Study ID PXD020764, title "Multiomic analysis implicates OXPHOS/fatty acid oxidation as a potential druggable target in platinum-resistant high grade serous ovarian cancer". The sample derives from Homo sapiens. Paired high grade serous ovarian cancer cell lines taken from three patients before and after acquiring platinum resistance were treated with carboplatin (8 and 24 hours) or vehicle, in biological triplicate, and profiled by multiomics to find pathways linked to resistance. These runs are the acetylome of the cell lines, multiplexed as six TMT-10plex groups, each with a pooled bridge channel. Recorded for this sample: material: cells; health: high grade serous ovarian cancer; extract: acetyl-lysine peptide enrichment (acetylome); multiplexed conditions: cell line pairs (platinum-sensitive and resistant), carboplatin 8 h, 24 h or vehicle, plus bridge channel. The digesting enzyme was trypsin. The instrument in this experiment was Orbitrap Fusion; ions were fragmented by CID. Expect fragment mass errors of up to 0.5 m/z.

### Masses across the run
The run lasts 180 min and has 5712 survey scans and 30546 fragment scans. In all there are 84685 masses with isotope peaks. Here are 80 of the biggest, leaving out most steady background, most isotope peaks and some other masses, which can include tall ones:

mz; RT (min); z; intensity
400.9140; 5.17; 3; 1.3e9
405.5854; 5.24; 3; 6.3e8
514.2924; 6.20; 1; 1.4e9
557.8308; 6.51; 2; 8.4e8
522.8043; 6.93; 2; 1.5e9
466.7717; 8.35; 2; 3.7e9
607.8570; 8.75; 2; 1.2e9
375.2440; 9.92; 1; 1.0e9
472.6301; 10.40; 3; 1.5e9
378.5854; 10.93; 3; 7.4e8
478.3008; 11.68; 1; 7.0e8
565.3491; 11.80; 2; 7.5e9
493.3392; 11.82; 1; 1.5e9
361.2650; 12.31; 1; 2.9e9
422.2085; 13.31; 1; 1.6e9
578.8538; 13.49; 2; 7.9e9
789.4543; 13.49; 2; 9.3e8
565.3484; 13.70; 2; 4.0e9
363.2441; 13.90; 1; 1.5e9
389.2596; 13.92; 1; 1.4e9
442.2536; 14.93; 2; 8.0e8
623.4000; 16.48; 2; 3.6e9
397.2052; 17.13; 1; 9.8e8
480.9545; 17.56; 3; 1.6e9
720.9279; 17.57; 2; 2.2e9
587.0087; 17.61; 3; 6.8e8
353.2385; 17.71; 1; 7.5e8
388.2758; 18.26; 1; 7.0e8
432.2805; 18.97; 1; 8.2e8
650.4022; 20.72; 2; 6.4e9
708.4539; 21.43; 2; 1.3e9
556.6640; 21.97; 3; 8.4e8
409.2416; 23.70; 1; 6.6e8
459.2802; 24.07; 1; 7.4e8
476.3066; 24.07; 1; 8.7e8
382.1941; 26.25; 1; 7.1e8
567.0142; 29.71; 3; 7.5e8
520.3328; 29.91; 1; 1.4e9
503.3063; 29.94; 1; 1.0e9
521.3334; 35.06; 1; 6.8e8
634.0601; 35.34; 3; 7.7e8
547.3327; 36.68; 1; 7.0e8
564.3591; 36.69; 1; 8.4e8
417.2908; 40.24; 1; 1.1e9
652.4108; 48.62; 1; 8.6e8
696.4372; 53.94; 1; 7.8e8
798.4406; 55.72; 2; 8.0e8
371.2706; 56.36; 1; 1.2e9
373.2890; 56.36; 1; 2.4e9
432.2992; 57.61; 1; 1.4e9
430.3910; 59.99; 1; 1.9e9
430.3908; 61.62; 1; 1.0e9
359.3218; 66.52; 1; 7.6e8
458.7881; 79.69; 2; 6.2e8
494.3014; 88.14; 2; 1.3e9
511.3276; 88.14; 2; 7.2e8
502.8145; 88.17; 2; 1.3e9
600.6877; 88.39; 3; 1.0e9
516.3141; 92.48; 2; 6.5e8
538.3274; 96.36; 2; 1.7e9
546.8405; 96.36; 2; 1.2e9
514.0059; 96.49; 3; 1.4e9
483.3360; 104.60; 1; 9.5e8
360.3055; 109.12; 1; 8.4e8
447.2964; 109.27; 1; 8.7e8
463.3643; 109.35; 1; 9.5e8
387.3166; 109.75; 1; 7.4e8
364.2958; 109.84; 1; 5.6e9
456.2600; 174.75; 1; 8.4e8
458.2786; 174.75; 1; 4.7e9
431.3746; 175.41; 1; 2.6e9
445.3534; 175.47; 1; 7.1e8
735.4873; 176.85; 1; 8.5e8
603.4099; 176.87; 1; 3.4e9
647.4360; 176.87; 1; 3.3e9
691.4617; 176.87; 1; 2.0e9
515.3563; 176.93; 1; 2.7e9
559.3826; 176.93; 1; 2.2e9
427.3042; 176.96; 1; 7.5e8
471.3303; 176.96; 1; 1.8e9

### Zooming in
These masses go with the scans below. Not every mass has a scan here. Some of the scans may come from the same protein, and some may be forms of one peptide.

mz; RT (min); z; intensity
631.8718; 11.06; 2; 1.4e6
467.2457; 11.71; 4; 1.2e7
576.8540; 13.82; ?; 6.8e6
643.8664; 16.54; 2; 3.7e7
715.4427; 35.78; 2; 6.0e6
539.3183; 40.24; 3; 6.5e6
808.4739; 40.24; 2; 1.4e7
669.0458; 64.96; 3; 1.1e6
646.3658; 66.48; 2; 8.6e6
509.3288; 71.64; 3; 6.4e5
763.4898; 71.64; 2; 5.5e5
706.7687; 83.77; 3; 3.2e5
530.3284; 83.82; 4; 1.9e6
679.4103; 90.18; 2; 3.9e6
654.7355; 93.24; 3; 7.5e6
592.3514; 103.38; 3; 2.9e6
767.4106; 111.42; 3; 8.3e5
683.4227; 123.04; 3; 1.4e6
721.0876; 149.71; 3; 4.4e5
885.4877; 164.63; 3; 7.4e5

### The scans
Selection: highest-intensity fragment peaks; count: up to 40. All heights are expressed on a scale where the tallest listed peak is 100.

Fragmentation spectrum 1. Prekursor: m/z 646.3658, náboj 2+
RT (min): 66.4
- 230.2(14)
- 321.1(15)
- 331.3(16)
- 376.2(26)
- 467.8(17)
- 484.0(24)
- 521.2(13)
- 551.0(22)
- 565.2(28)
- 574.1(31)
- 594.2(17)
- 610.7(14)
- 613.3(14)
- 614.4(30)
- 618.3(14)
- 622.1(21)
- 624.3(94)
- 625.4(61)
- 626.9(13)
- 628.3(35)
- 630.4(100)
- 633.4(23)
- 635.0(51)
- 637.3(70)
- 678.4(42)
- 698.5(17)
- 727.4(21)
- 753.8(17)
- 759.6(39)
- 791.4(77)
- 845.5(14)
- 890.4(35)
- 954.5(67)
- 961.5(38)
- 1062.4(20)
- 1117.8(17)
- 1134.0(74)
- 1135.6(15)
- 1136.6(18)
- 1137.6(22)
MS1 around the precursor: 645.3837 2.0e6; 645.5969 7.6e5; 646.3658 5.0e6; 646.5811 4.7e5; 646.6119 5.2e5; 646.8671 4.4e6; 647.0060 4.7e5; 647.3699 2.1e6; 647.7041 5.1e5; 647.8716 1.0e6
Matched peaks: {"y4": 614.4, "y5": 727.4, "y6": 890.4, "y7": 961.5, "b1": 331.3, "b3": 565.2, "b4": 678.4, "b5": 791.4, "b6": 954.5, "y2-NH3": 321.1, "y3-NH3": 484.0, "prec-H2O^2+": 637.3}
Assignment: (+229.16)-TAYLLYYR (0.99)
Source protein: Ubiquitin carboxyl-terminal hydrolase 10 (USP10, Q14694)

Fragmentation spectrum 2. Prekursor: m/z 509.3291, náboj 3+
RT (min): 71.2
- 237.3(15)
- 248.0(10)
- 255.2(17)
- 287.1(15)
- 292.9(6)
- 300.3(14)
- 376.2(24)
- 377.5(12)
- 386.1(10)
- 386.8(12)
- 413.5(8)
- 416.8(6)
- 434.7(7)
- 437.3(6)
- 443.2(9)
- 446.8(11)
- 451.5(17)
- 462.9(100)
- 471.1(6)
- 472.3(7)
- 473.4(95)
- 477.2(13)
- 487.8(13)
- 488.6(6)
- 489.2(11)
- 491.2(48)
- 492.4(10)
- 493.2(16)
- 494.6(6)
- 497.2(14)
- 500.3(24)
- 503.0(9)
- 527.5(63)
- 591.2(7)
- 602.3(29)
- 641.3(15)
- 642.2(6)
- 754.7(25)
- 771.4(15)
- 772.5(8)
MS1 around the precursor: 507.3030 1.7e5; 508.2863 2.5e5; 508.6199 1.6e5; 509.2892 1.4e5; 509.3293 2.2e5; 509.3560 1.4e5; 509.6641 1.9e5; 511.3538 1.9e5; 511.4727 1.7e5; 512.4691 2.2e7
Matched peaks: {"y1": 376.2, "y2": 473.4, "y2^2+": 237.3, "y3": 602.3, "y4^2+": 386.8, "y5^2+": 443.2, "b4": 641.3, "b6^2+": 462.9, "b7^2+": 527.5, "a3 or y6^2+": 500.3, "b4 isotope": 642.2}
Assignment: (+229.16)-VAQILK(+42.01)EPK(+229.16) (0.99)
Source protein: ATP synthase peripheral stalk subunit OSCP, mitochondrial (ATP5PO, P48047)

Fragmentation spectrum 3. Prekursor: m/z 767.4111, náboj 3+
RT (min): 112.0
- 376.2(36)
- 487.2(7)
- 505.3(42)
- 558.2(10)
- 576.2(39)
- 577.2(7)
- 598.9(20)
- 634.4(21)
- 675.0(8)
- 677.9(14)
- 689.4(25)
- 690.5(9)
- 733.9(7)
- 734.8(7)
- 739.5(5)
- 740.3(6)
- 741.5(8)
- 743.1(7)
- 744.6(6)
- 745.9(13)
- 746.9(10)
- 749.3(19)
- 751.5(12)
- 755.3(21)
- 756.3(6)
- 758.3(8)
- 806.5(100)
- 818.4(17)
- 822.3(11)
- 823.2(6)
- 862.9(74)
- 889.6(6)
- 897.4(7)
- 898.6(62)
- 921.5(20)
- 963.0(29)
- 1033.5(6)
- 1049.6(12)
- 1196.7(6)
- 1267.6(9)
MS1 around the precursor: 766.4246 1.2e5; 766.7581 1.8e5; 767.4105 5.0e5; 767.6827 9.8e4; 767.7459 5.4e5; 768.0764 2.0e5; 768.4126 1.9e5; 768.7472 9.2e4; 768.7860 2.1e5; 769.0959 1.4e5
Matched peaks: {"y1": 376.2, "y2": 505.3, "y3": 576.2, "y4": 689.4, "y5": 818.4, "y7": 1033.5, "y11^2+": 740.3, "b6": 822.3, "b7": 921.5, "b8": 1049.6, "b9": 1196.7, "b9^2+": 598.9, "b10": 1267.6, "b10^2+": 634.4, "b11^2+": 677.9, "b13^2+": 806.5, "b14^2+": 862.9, "b15^2+": 898.6, "b16^2+": 963.0, "y2-H2O": 487.2, "y3-H2O": 558.2, "b15-H2O^2+": 889.6, "y3 isotope": 577.2, "b6 isotope": 823.2}
Assignment: (+229.16)-STGEAFVQFASQEIAEK(+229.16) (0.99)
Source protein: Heterogeneous nuclear ribonucleoprotein H (HNRNPH1, P31943) (or a close relative)

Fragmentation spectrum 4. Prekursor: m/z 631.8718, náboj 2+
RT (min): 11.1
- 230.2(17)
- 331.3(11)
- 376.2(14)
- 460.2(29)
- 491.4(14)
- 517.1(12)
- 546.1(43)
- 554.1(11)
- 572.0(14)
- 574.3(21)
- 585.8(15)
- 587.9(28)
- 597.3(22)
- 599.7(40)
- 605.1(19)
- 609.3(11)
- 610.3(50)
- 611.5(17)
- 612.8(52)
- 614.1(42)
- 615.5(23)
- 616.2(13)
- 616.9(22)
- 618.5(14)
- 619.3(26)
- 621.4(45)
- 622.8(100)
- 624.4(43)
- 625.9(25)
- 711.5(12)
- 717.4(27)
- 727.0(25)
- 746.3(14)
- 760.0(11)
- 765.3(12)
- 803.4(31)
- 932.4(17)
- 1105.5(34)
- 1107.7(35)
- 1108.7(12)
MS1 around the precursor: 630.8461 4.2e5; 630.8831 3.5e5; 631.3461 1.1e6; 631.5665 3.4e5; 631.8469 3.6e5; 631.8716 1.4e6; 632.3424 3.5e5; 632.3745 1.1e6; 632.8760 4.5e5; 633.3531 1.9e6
Matched peaks: {"y1": 376.2, "y2": 546.1, "y4": 746.3, "y5": 803.4, "y6": 932.4, "b1": 331.3, "b2": 460.2, "b3": 517.1, "b5": 717.4, "prec-H2O^2+": 622.8}
Assignment: (+229.16)-TEGAEK(+42.01)K(+229.16) (0.99)
Source protein: 14-3-3 protein zeta/delta (YWHAZ, P63104)

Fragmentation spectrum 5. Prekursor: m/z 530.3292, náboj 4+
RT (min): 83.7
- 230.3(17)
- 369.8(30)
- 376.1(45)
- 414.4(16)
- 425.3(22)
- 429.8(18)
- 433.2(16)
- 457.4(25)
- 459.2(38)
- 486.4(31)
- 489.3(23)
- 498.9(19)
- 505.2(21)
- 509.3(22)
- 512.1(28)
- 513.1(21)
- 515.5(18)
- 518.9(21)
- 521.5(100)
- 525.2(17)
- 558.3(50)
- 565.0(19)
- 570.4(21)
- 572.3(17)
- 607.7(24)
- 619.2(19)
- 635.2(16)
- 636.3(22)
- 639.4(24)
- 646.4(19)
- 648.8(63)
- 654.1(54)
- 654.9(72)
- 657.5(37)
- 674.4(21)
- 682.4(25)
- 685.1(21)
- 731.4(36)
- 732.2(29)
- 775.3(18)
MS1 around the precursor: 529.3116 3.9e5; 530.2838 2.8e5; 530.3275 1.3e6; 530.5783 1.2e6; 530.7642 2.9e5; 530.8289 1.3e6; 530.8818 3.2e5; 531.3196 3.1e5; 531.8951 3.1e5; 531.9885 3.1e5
Matched peaks: {"y4": 459.2, "y4^2+": 230.3, "y5": 558.3, "y8^2+": 565.0, "y9^2+": 646.4, "y10^2+": 682.4, "y12^2+": 775.3, "b2": 457.4, "b3": 570.4, "b8^2+": 674.4, "b14^3+": 648.8, "b4-H2O or y6-H2O": 639.4, "y6 or b4": 657.5, "y11^2+ or b9^2+": 731.4}
Assignment: (+229.16)-NLLSVAYK(+229.16)NVVGARR (0.99)
Source protein: 14-3-3 protein zeta/delta (YWHAZ, P63104) (or a close relative)

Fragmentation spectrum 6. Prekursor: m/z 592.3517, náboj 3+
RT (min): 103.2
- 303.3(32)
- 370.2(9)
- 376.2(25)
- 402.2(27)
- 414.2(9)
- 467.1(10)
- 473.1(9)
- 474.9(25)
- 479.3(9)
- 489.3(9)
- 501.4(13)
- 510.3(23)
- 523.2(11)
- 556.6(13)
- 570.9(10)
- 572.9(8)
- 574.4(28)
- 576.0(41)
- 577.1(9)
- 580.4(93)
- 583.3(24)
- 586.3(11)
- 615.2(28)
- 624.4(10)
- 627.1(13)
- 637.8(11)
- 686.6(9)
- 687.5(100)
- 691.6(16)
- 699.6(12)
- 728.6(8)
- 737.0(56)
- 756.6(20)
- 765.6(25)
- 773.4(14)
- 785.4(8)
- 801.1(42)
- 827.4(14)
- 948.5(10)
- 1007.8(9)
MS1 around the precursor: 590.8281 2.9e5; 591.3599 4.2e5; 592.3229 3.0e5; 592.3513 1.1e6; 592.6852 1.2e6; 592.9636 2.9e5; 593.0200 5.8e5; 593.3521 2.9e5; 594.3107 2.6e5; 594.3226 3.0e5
Matched peaks: {"y3": 303.3, "y4": 402.2, "y5": 501.4, "y6": 615.2, "y7": 785.4, "y8": 948.5, "y8^2+": 474.9, "y9^2+": 510.3, "b6": 827.4, "b9^2+": 637.8, "b10^2+": 687.5, "b11^2+": 737.0, "b12^2+": 765.6, "b13^2+": 801.1, "b5 or b12-H2O^2+": 756.6}
Assignment: (+229.16)-NLLSVAYK(+42.01)NVVGAR (0.99)
Source protein: 14-3-3 protein zeta/delta (YWHAZ, P63104) (or a close relative)

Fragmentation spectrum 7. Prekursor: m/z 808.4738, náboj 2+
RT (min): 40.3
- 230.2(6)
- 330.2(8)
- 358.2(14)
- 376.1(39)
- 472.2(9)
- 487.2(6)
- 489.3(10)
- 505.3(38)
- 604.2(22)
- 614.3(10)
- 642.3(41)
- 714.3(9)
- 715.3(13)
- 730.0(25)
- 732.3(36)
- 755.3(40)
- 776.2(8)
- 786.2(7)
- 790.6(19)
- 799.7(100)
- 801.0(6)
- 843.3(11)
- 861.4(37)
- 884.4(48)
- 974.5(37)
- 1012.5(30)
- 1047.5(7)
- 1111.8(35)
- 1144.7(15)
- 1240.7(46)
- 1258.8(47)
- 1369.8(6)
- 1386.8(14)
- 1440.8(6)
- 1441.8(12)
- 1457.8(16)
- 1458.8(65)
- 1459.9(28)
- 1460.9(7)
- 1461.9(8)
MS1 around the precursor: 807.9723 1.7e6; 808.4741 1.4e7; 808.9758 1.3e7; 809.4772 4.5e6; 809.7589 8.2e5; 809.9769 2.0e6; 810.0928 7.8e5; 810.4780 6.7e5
Matched peaks: {"y1": 376.1, "y2": 505.3, "y3": 604.2, "y4": 732.3, "y5": 861.4, "y6": 974.5, "y7": 1144.7, "y8": 1258.8, "b1": 358.2, "b2": 472.2, "b3": 642.3, "b4": 755.3, "b5": 884.4, "b6": 1012.5, "b8": 1240.7, "y2-H2O": 487.2, "y4-H2O": 714.3, "y4-NH3": 715.3, "y5-H2O": 843.3, "a1": 330.2, "a3": 614.3, "prec-H2O^2+": 799.7}
Assignment: (+229.16)-QNK(+42.01)LEQVEK(+229.16) (0.99)
Source protein: ATP synthase peripheral stalk subunit OSCP, mitochondrial (ATP5PO, P48047)

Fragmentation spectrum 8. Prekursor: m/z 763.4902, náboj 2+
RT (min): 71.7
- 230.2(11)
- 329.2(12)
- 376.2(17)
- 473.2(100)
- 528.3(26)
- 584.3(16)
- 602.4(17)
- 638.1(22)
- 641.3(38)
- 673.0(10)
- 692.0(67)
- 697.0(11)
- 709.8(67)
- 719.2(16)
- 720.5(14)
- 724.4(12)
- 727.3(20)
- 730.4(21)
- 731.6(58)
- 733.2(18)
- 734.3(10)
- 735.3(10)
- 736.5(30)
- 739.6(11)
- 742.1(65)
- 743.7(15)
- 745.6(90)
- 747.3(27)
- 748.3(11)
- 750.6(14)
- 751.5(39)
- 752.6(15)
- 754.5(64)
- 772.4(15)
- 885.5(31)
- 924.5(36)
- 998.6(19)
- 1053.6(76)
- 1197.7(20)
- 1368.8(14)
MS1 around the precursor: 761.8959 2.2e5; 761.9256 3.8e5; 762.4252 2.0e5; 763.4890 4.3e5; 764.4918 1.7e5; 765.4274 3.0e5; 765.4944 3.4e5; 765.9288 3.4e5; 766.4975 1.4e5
Same neutral mass as scan 2, at another charge. Shared peaks include scan 2's b4, y1, y2 and y3.
Matched peaks: {"y1": 376.2, "y2": 473.2, "y3": 602.4, "y4": 772.4, "y5": 885.5, "y6": 998.6, "y8": 1197.7, "b1": 329.2, "b3": 528.3, "b4": 641.3, "b6": 924.5, "b7": 1053.6, "y3-H2O": 584.3, "b5-H2O": 736.5}
Assignment: (+229.16)-VAQILK(+42.01)EPK(+229.16) (0.99)
Source protein: ATP synthase peripheral stalk subunit OSCP, mitochondrial (ATP5PO, P48047)

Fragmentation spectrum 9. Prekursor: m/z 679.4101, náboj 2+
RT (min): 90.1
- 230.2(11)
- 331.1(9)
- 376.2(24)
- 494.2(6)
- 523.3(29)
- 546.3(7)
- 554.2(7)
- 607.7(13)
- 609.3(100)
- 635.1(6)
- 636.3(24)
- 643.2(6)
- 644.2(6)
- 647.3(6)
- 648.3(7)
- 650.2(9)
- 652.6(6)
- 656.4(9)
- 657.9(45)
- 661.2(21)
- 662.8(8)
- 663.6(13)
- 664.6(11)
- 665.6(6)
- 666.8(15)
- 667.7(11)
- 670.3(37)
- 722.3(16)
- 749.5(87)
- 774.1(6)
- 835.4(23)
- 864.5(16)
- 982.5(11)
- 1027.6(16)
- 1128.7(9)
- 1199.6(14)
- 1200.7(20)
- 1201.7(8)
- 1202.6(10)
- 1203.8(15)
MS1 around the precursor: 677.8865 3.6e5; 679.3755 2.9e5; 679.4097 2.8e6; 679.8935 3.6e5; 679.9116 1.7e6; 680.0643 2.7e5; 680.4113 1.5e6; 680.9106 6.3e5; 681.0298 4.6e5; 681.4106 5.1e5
Matched peaks: {"y1": 376.2, "y2": 523.3, "y3": 636.3, "y4": 749.5, "y5": 864.5, "y6": 1027.6, "b1": 331.1, "b2": 494.2, "b3": 609.3, "b4": 722.3, "b5": 835.4, "b6": 982.5, "prec-H2O^2+": 670.3}
Assignment: (+229.16)-TYDLLFK(+229.16) (0.99)
Source protein: Ras-related protein Rab-10 (RAB10, P61026)

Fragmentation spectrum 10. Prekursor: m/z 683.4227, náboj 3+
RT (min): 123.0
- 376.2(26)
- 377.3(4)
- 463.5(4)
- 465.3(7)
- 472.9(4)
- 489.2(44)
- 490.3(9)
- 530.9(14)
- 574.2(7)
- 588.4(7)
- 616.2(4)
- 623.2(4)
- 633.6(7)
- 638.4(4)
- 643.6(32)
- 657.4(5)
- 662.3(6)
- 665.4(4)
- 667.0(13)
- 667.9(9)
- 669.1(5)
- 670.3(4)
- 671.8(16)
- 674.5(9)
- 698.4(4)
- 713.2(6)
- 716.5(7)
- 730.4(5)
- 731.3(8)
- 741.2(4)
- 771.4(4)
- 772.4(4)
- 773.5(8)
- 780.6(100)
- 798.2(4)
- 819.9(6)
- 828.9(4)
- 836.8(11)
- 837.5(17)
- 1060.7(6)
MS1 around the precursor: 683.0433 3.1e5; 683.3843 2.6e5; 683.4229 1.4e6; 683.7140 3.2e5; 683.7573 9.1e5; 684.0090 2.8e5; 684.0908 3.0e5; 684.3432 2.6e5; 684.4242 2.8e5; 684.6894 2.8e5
Matched peaks: {"y1": 376.2, "y2": 489.2, "y3": 588.4, "y4": 716.5, "y5": 773.5, "b7": 1060.7, "b7^2+": 530.9, "b8^2+": 574.2, "b9^2+": 638.4, "b10^2+": 667.0, "b12^2+": 780.6, "b13^2+": 837.5, "y4-H2O": 698.4, "y1 isotope": 377.3, "y2 isotope": 490.3}
Assignment: (+229.16)-TVLK(+42.01)SFLSQGQVLK(+229.16) (0.99)
Source protein: ATP synthase peripheral stalk subunit OSCP, mitochondrial (ATP5PO, P48047)

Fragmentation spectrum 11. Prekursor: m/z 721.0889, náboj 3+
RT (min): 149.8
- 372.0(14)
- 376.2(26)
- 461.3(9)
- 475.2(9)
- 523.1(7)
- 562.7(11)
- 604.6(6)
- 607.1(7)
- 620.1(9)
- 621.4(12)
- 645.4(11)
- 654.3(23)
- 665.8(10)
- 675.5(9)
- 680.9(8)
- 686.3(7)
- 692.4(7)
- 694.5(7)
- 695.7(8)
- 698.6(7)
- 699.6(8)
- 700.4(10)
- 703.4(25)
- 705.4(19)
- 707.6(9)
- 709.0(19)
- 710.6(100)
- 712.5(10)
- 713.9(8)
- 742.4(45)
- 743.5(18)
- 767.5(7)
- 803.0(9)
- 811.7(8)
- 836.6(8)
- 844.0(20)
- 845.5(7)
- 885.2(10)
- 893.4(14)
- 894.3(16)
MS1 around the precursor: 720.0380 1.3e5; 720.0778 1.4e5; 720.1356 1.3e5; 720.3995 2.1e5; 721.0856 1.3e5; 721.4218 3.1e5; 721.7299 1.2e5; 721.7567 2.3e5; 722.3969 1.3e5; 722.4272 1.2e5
Matched peaks: {"y1": 376.2, "y2": 475.2, "y4": 645.4, "y5": 742.4, "b5": 705.4, "b10^2+": 654.3, "b11^2+": 710.6, "b14^2+": 844.0, "b15^2+": 893.4, "y5 isotope": 743.5}
Assignment: (+229.16)-DAAAFLLSC(+57.02)QIPGLVK(+229.16) (0.85); or other (0.15)

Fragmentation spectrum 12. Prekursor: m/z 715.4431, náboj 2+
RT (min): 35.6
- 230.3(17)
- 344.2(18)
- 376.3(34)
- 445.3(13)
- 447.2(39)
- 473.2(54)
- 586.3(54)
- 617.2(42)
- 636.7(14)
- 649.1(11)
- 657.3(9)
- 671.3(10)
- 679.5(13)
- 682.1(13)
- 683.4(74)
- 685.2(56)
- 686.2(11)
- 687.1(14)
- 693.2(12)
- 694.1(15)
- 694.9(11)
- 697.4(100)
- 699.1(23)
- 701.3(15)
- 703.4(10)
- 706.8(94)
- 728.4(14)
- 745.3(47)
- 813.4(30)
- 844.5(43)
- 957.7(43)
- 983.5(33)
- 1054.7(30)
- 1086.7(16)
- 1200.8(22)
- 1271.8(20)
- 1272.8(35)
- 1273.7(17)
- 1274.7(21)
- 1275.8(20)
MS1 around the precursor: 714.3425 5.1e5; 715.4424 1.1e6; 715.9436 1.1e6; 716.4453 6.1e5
Matched peaks: {"y1": 376.3, "y2": 447.2, "y3": 617.2, "y4": 745.3, "y5": 844.5, "y6": 957.7, "y7": 1086.7, "b1": 344.2, "b2": 473.2, "b3": 586.3, "b4": 685.2, "b5": 813.4, "b6": 983.5, "b7": 1054.7, "y4-NH3": 728.4, "a2": 445.3, "a4": 657.3, "prec-H2O^2+": 706.8, "b4 isotope": 686.2}
Assignment: (+229.16)-NELVQK(+42.01)AK(+229.16) (0.99)
Source protein: 14-3-3 protein zeta/delta (YWHAZ, P63104)

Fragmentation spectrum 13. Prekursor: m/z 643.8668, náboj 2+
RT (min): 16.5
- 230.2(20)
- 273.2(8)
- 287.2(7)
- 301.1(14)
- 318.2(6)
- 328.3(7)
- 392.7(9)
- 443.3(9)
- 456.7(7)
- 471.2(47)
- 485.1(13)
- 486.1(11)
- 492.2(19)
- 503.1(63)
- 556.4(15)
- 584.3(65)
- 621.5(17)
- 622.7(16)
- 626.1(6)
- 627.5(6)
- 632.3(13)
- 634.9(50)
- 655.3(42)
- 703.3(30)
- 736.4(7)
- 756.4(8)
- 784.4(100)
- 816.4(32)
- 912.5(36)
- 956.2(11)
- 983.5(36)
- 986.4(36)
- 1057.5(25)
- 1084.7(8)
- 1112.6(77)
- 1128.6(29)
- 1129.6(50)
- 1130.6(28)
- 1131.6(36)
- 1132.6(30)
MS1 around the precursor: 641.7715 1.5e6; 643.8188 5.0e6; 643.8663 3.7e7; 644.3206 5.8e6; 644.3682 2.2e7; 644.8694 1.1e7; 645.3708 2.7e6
Matched peaks: {"y4": 503.1, "y5": 632.3, "y6": 703.3, "y7": 816.4, "y8": 986.4, "b1": 301.1, "b2": 471.2, "b3": 584.3, "b4": 655.3, "b4^2+": 328.3, "b5": 784.4, "b5^2+": 392.7, "b6": 912.5, "b6^2+": 456.7, "b7": 983.5, "b7^2+": 492.2, "b8": 1112.6, "y2-NH3": 287.2, "a1": 273.2, "a2": 443.3, "a3": 556.4, "a4": 627.5, "a5": 756.4, "a8": 1084.7, "prec-H2O^2+": 634.9}
Assignment: (+229.16)-AK(+42.01)LAEQAER (0.99)
Source protein: 14-3-3 protein zeta/delta (YWHAZ, P63104) (or a close relative)

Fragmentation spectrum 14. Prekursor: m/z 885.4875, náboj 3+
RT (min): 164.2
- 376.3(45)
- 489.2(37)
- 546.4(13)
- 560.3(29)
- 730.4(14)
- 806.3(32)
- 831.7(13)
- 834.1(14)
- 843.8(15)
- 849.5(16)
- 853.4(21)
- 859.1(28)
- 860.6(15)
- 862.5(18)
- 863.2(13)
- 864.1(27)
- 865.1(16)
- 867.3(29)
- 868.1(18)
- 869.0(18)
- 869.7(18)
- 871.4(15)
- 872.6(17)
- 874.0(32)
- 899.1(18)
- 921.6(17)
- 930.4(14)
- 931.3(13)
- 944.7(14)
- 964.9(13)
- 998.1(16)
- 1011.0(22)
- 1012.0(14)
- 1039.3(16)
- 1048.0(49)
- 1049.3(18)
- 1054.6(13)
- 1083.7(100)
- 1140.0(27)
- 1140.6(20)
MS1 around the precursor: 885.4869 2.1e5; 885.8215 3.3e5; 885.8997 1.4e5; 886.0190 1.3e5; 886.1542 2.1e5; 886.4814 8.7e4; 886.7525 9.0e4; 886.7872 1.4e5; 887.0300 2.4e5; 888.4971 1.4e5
Compared with scan 3, the neutral mass is about 354.23 Da heavier. Recurring here: scan 3's b7, b8, b13^2+ and y1. Moved by the same mass, divided by the ion's charge: scan 3's b16^2+ to 1140.0 (b19^2+ here), y3 to 930.4 (y6 here).
Matched peaks: {"y1": 376.3, "y2": 489.2, "y3": 560.3, "y4": 730.4, "y6": 930.4, "y13^2+": 867.3, "b7": 921.6, "b8": 1049.3, "b13^2+": 806.3, "b17^2+": 1048.0, "b18^2+": 1083.7, "b19^2+": 1140.0}
Assignment: (+229.16)-STGEAFVQFASQEIAEK(+42.01)ALK(+229.16) (0.90)
Source protein: Heterogeneous nuclear ribonucleoprotein H (HNRNPH1, P31943) (or a close relative)

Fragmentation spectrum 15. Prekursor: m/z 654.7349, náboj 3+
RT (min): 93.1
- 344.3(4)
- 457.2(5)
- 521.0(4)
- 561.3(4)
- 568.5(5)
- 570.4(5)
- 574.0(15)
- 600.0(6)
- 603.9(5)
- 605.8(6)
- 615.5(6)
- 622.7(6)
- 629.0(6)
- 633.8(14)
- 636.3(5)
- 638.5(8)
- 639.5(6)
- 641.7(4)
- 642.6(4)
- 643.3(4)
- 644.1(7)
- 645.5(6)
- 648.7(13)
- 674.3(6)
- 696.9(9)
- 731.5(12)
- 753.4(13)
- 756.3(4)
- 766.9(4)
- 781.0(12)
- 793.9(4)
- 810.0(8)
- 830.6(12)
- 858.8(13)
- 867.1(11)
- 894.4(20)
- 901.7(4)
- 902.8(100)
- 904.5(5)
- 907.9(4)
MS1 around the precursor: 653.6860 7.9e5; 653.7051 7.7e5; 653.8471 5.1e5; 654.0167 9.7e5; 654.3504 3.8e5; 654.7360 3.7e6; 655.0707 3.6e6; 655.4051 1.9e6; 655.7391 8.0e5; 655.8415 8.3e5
Against scan 5, the neutral mass is about 156.10 Da lighter. Shared peaks include that scan's b2 and b3. Moved by the same mass, divided by the ion's charge: scan 5's y9^2+ to 568.5 (y8^2+ here), y10^2+ to 603.9 (y9^2+ here), y12^2+ to 696.9 (y11^2+ here).
Matched peaks: {"y6": 615.5, "y8^2+": 568.5, "y9^2+": 603.9, "y11^2+": 696.9, "y12^2+": 753.4, "y13^2+": 810.0, "b1": 344.3, "b2": 457.2, "b3": 570.4, "b5": 756.3, "b9^2+": 731.5, "b10^2+": 781.0, "b11^2+": 830.6, "b12^2+": 858.8, "b13^2+": 894.4, "prec-H2O^3+": 648.7}
Assignment: (+229.16)-NLLSVAYK(+229.16)NVVGAR (0.99)
Source protein: 14-3-3 protein zeta/delta (YWHAZ, P63104) (or a close relative)

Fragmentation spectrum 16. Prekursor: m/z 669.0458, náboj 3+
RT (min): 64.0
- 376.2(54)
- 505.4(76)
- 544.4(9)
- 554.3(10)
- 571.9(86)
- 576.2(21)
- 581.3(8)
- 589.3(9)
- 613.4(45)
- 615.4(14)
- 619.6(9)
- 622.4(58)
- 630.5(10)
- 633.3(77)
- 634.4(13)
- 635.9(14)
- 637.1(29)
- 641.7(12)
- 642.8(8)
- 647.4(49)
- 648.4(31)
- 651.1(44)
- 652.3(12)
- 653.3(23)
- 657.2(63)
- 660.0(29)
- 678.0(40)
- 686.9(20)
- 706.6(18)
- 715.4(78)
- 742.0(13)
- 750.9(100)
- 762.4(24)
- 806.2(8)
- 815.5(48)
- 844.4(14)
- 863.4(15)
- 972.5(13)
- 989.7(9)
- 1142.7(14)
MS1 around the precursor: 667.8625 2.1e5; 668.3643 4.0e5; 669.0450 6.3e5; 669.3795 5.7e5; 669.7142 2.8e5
Matched peaks: {"y1": 376.2, "y2": 505.4, "y3": 576.2, "y4": 633.3, "y5": 762.4, "y6": 863.4, "y8^2+": 581.3, "b6": 844.4, "b7": 972.5, "b8": 1142.7, "b8^2+": 571.9, "b9^2+": 622.4, "b10^2+": 686.9, "b12^2+": 750.9, "b13^2+": 815.5, "y4-H2O": 615.4, "b9-H2O^2+": 613.4, "b10-H2O^2+": 678.0, "b12-H2O^2+": 742.0, "b5 or b11^2+": 715.4, "y4 isotope": 634.4}
Assignment: (+229.16)-VVSSIEQK(+42.01)TEGAEK(+229.16) (0.99)
Source protein: 14-3-3 protein zeta/delta (YWHAZ, P63104)

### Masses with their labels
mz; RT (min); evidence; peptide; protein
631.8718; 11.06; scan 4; (+229.16)-TEGAEK(+42.01)K(+229.16); YWHAZ
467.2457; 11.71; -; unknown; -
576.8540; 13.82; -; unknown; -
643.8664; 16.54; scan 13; (+229.16)-AK(+42.01)LAEQAER; YWHAZ (or a close relative)
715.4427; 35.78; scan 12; (+229.16)-NELVQK(+42.01)AK(+229.16); YWHAZ
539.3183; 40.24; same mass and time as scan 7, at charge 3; (+229.16)-QNK(+42.01)LEQVEK(+229.16); ATP5PO
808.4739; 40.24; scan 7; (+229.16)-QNK(+42.01)LEQVEK(+229.16); ATP5PO
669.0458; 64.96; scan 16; (+229.16)-VVSSIEQK(+42.01)TEGAEK(+229.16); YWHAZ
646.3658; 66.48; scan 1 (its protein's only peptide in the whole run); (+229.16)-TAYLLYYR; USP10 (rests on one peptide)
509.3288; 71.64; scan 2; (+229.16)-VAQILK(+42.01)EPK(+229.16); ATP5PO
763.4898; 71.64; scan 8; (+229.16)-VAQILK(+42.01)EPK(+229.16); ATP5PO
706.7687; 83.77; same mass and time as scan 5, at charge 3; (+229.16)-NLLSVAYK(+229.16)NVVGARR; YWHAZ (or a close relative)
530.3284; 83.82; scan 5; (+229.16)-NLLSVAYK(+229.16)NVVGARR; YWHAZ (or a close relative)
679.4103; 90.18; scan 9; (+229.16)-TYDLLFK(+229.16); RAB10
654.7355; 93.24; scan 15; (+229.16)-NLLSVAYK(+229.16)NVVGAR; YWHAZ (or a close relative)
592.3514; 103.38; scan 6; (+229.16)-NLLSVAYK(+42.01)NVVGAR; YWHAZ (or a close relative)
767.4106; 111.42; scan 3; (+229.16)-STGEAFVQFASQEIAEK(+229.16); HNRNPH1 (or a close relative)
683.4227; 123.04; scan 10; (+229.16)-TVLK(+42.01)SFLSQGQVLK(+229.16); ATP5PO
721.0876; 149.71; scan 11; (+229.16)-DAAAFLLSC(+57.02)QIPGLVK(+229.16); -
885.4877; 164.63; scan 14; (+229.16)-STGEAFVQFASQEIAEK(+42.01)ALK(+229.16); HNRNPH1 (or a close relative)

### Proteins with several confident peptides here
- Scans 2, 7, 8 and 10: 3 peptides of ATP synthase peripheral stalk subunit OSCP, mitochondrial (ATP5PO, P48047). These scans cover residues 52-60, 65-73 and 159-172 of its 213 residues.
- Scans 3 and 14: 2 peptides of Heterogeneous nuclear ribonucleoprotein H (HNRNPH1, P31943). These scans cover residues 151-170 of its 449 residues. Each could also come from a close relative.
- Scans 4, 5, 6, 12, 13, 15 and 16: 6 peptides of 14-3-3 protein zeta/delta (YWHAZ, P63104). These scans cover residues 4-18, 42-56 and 61-75 of its 245 residues. 3 of the peptides could also come from a close relative.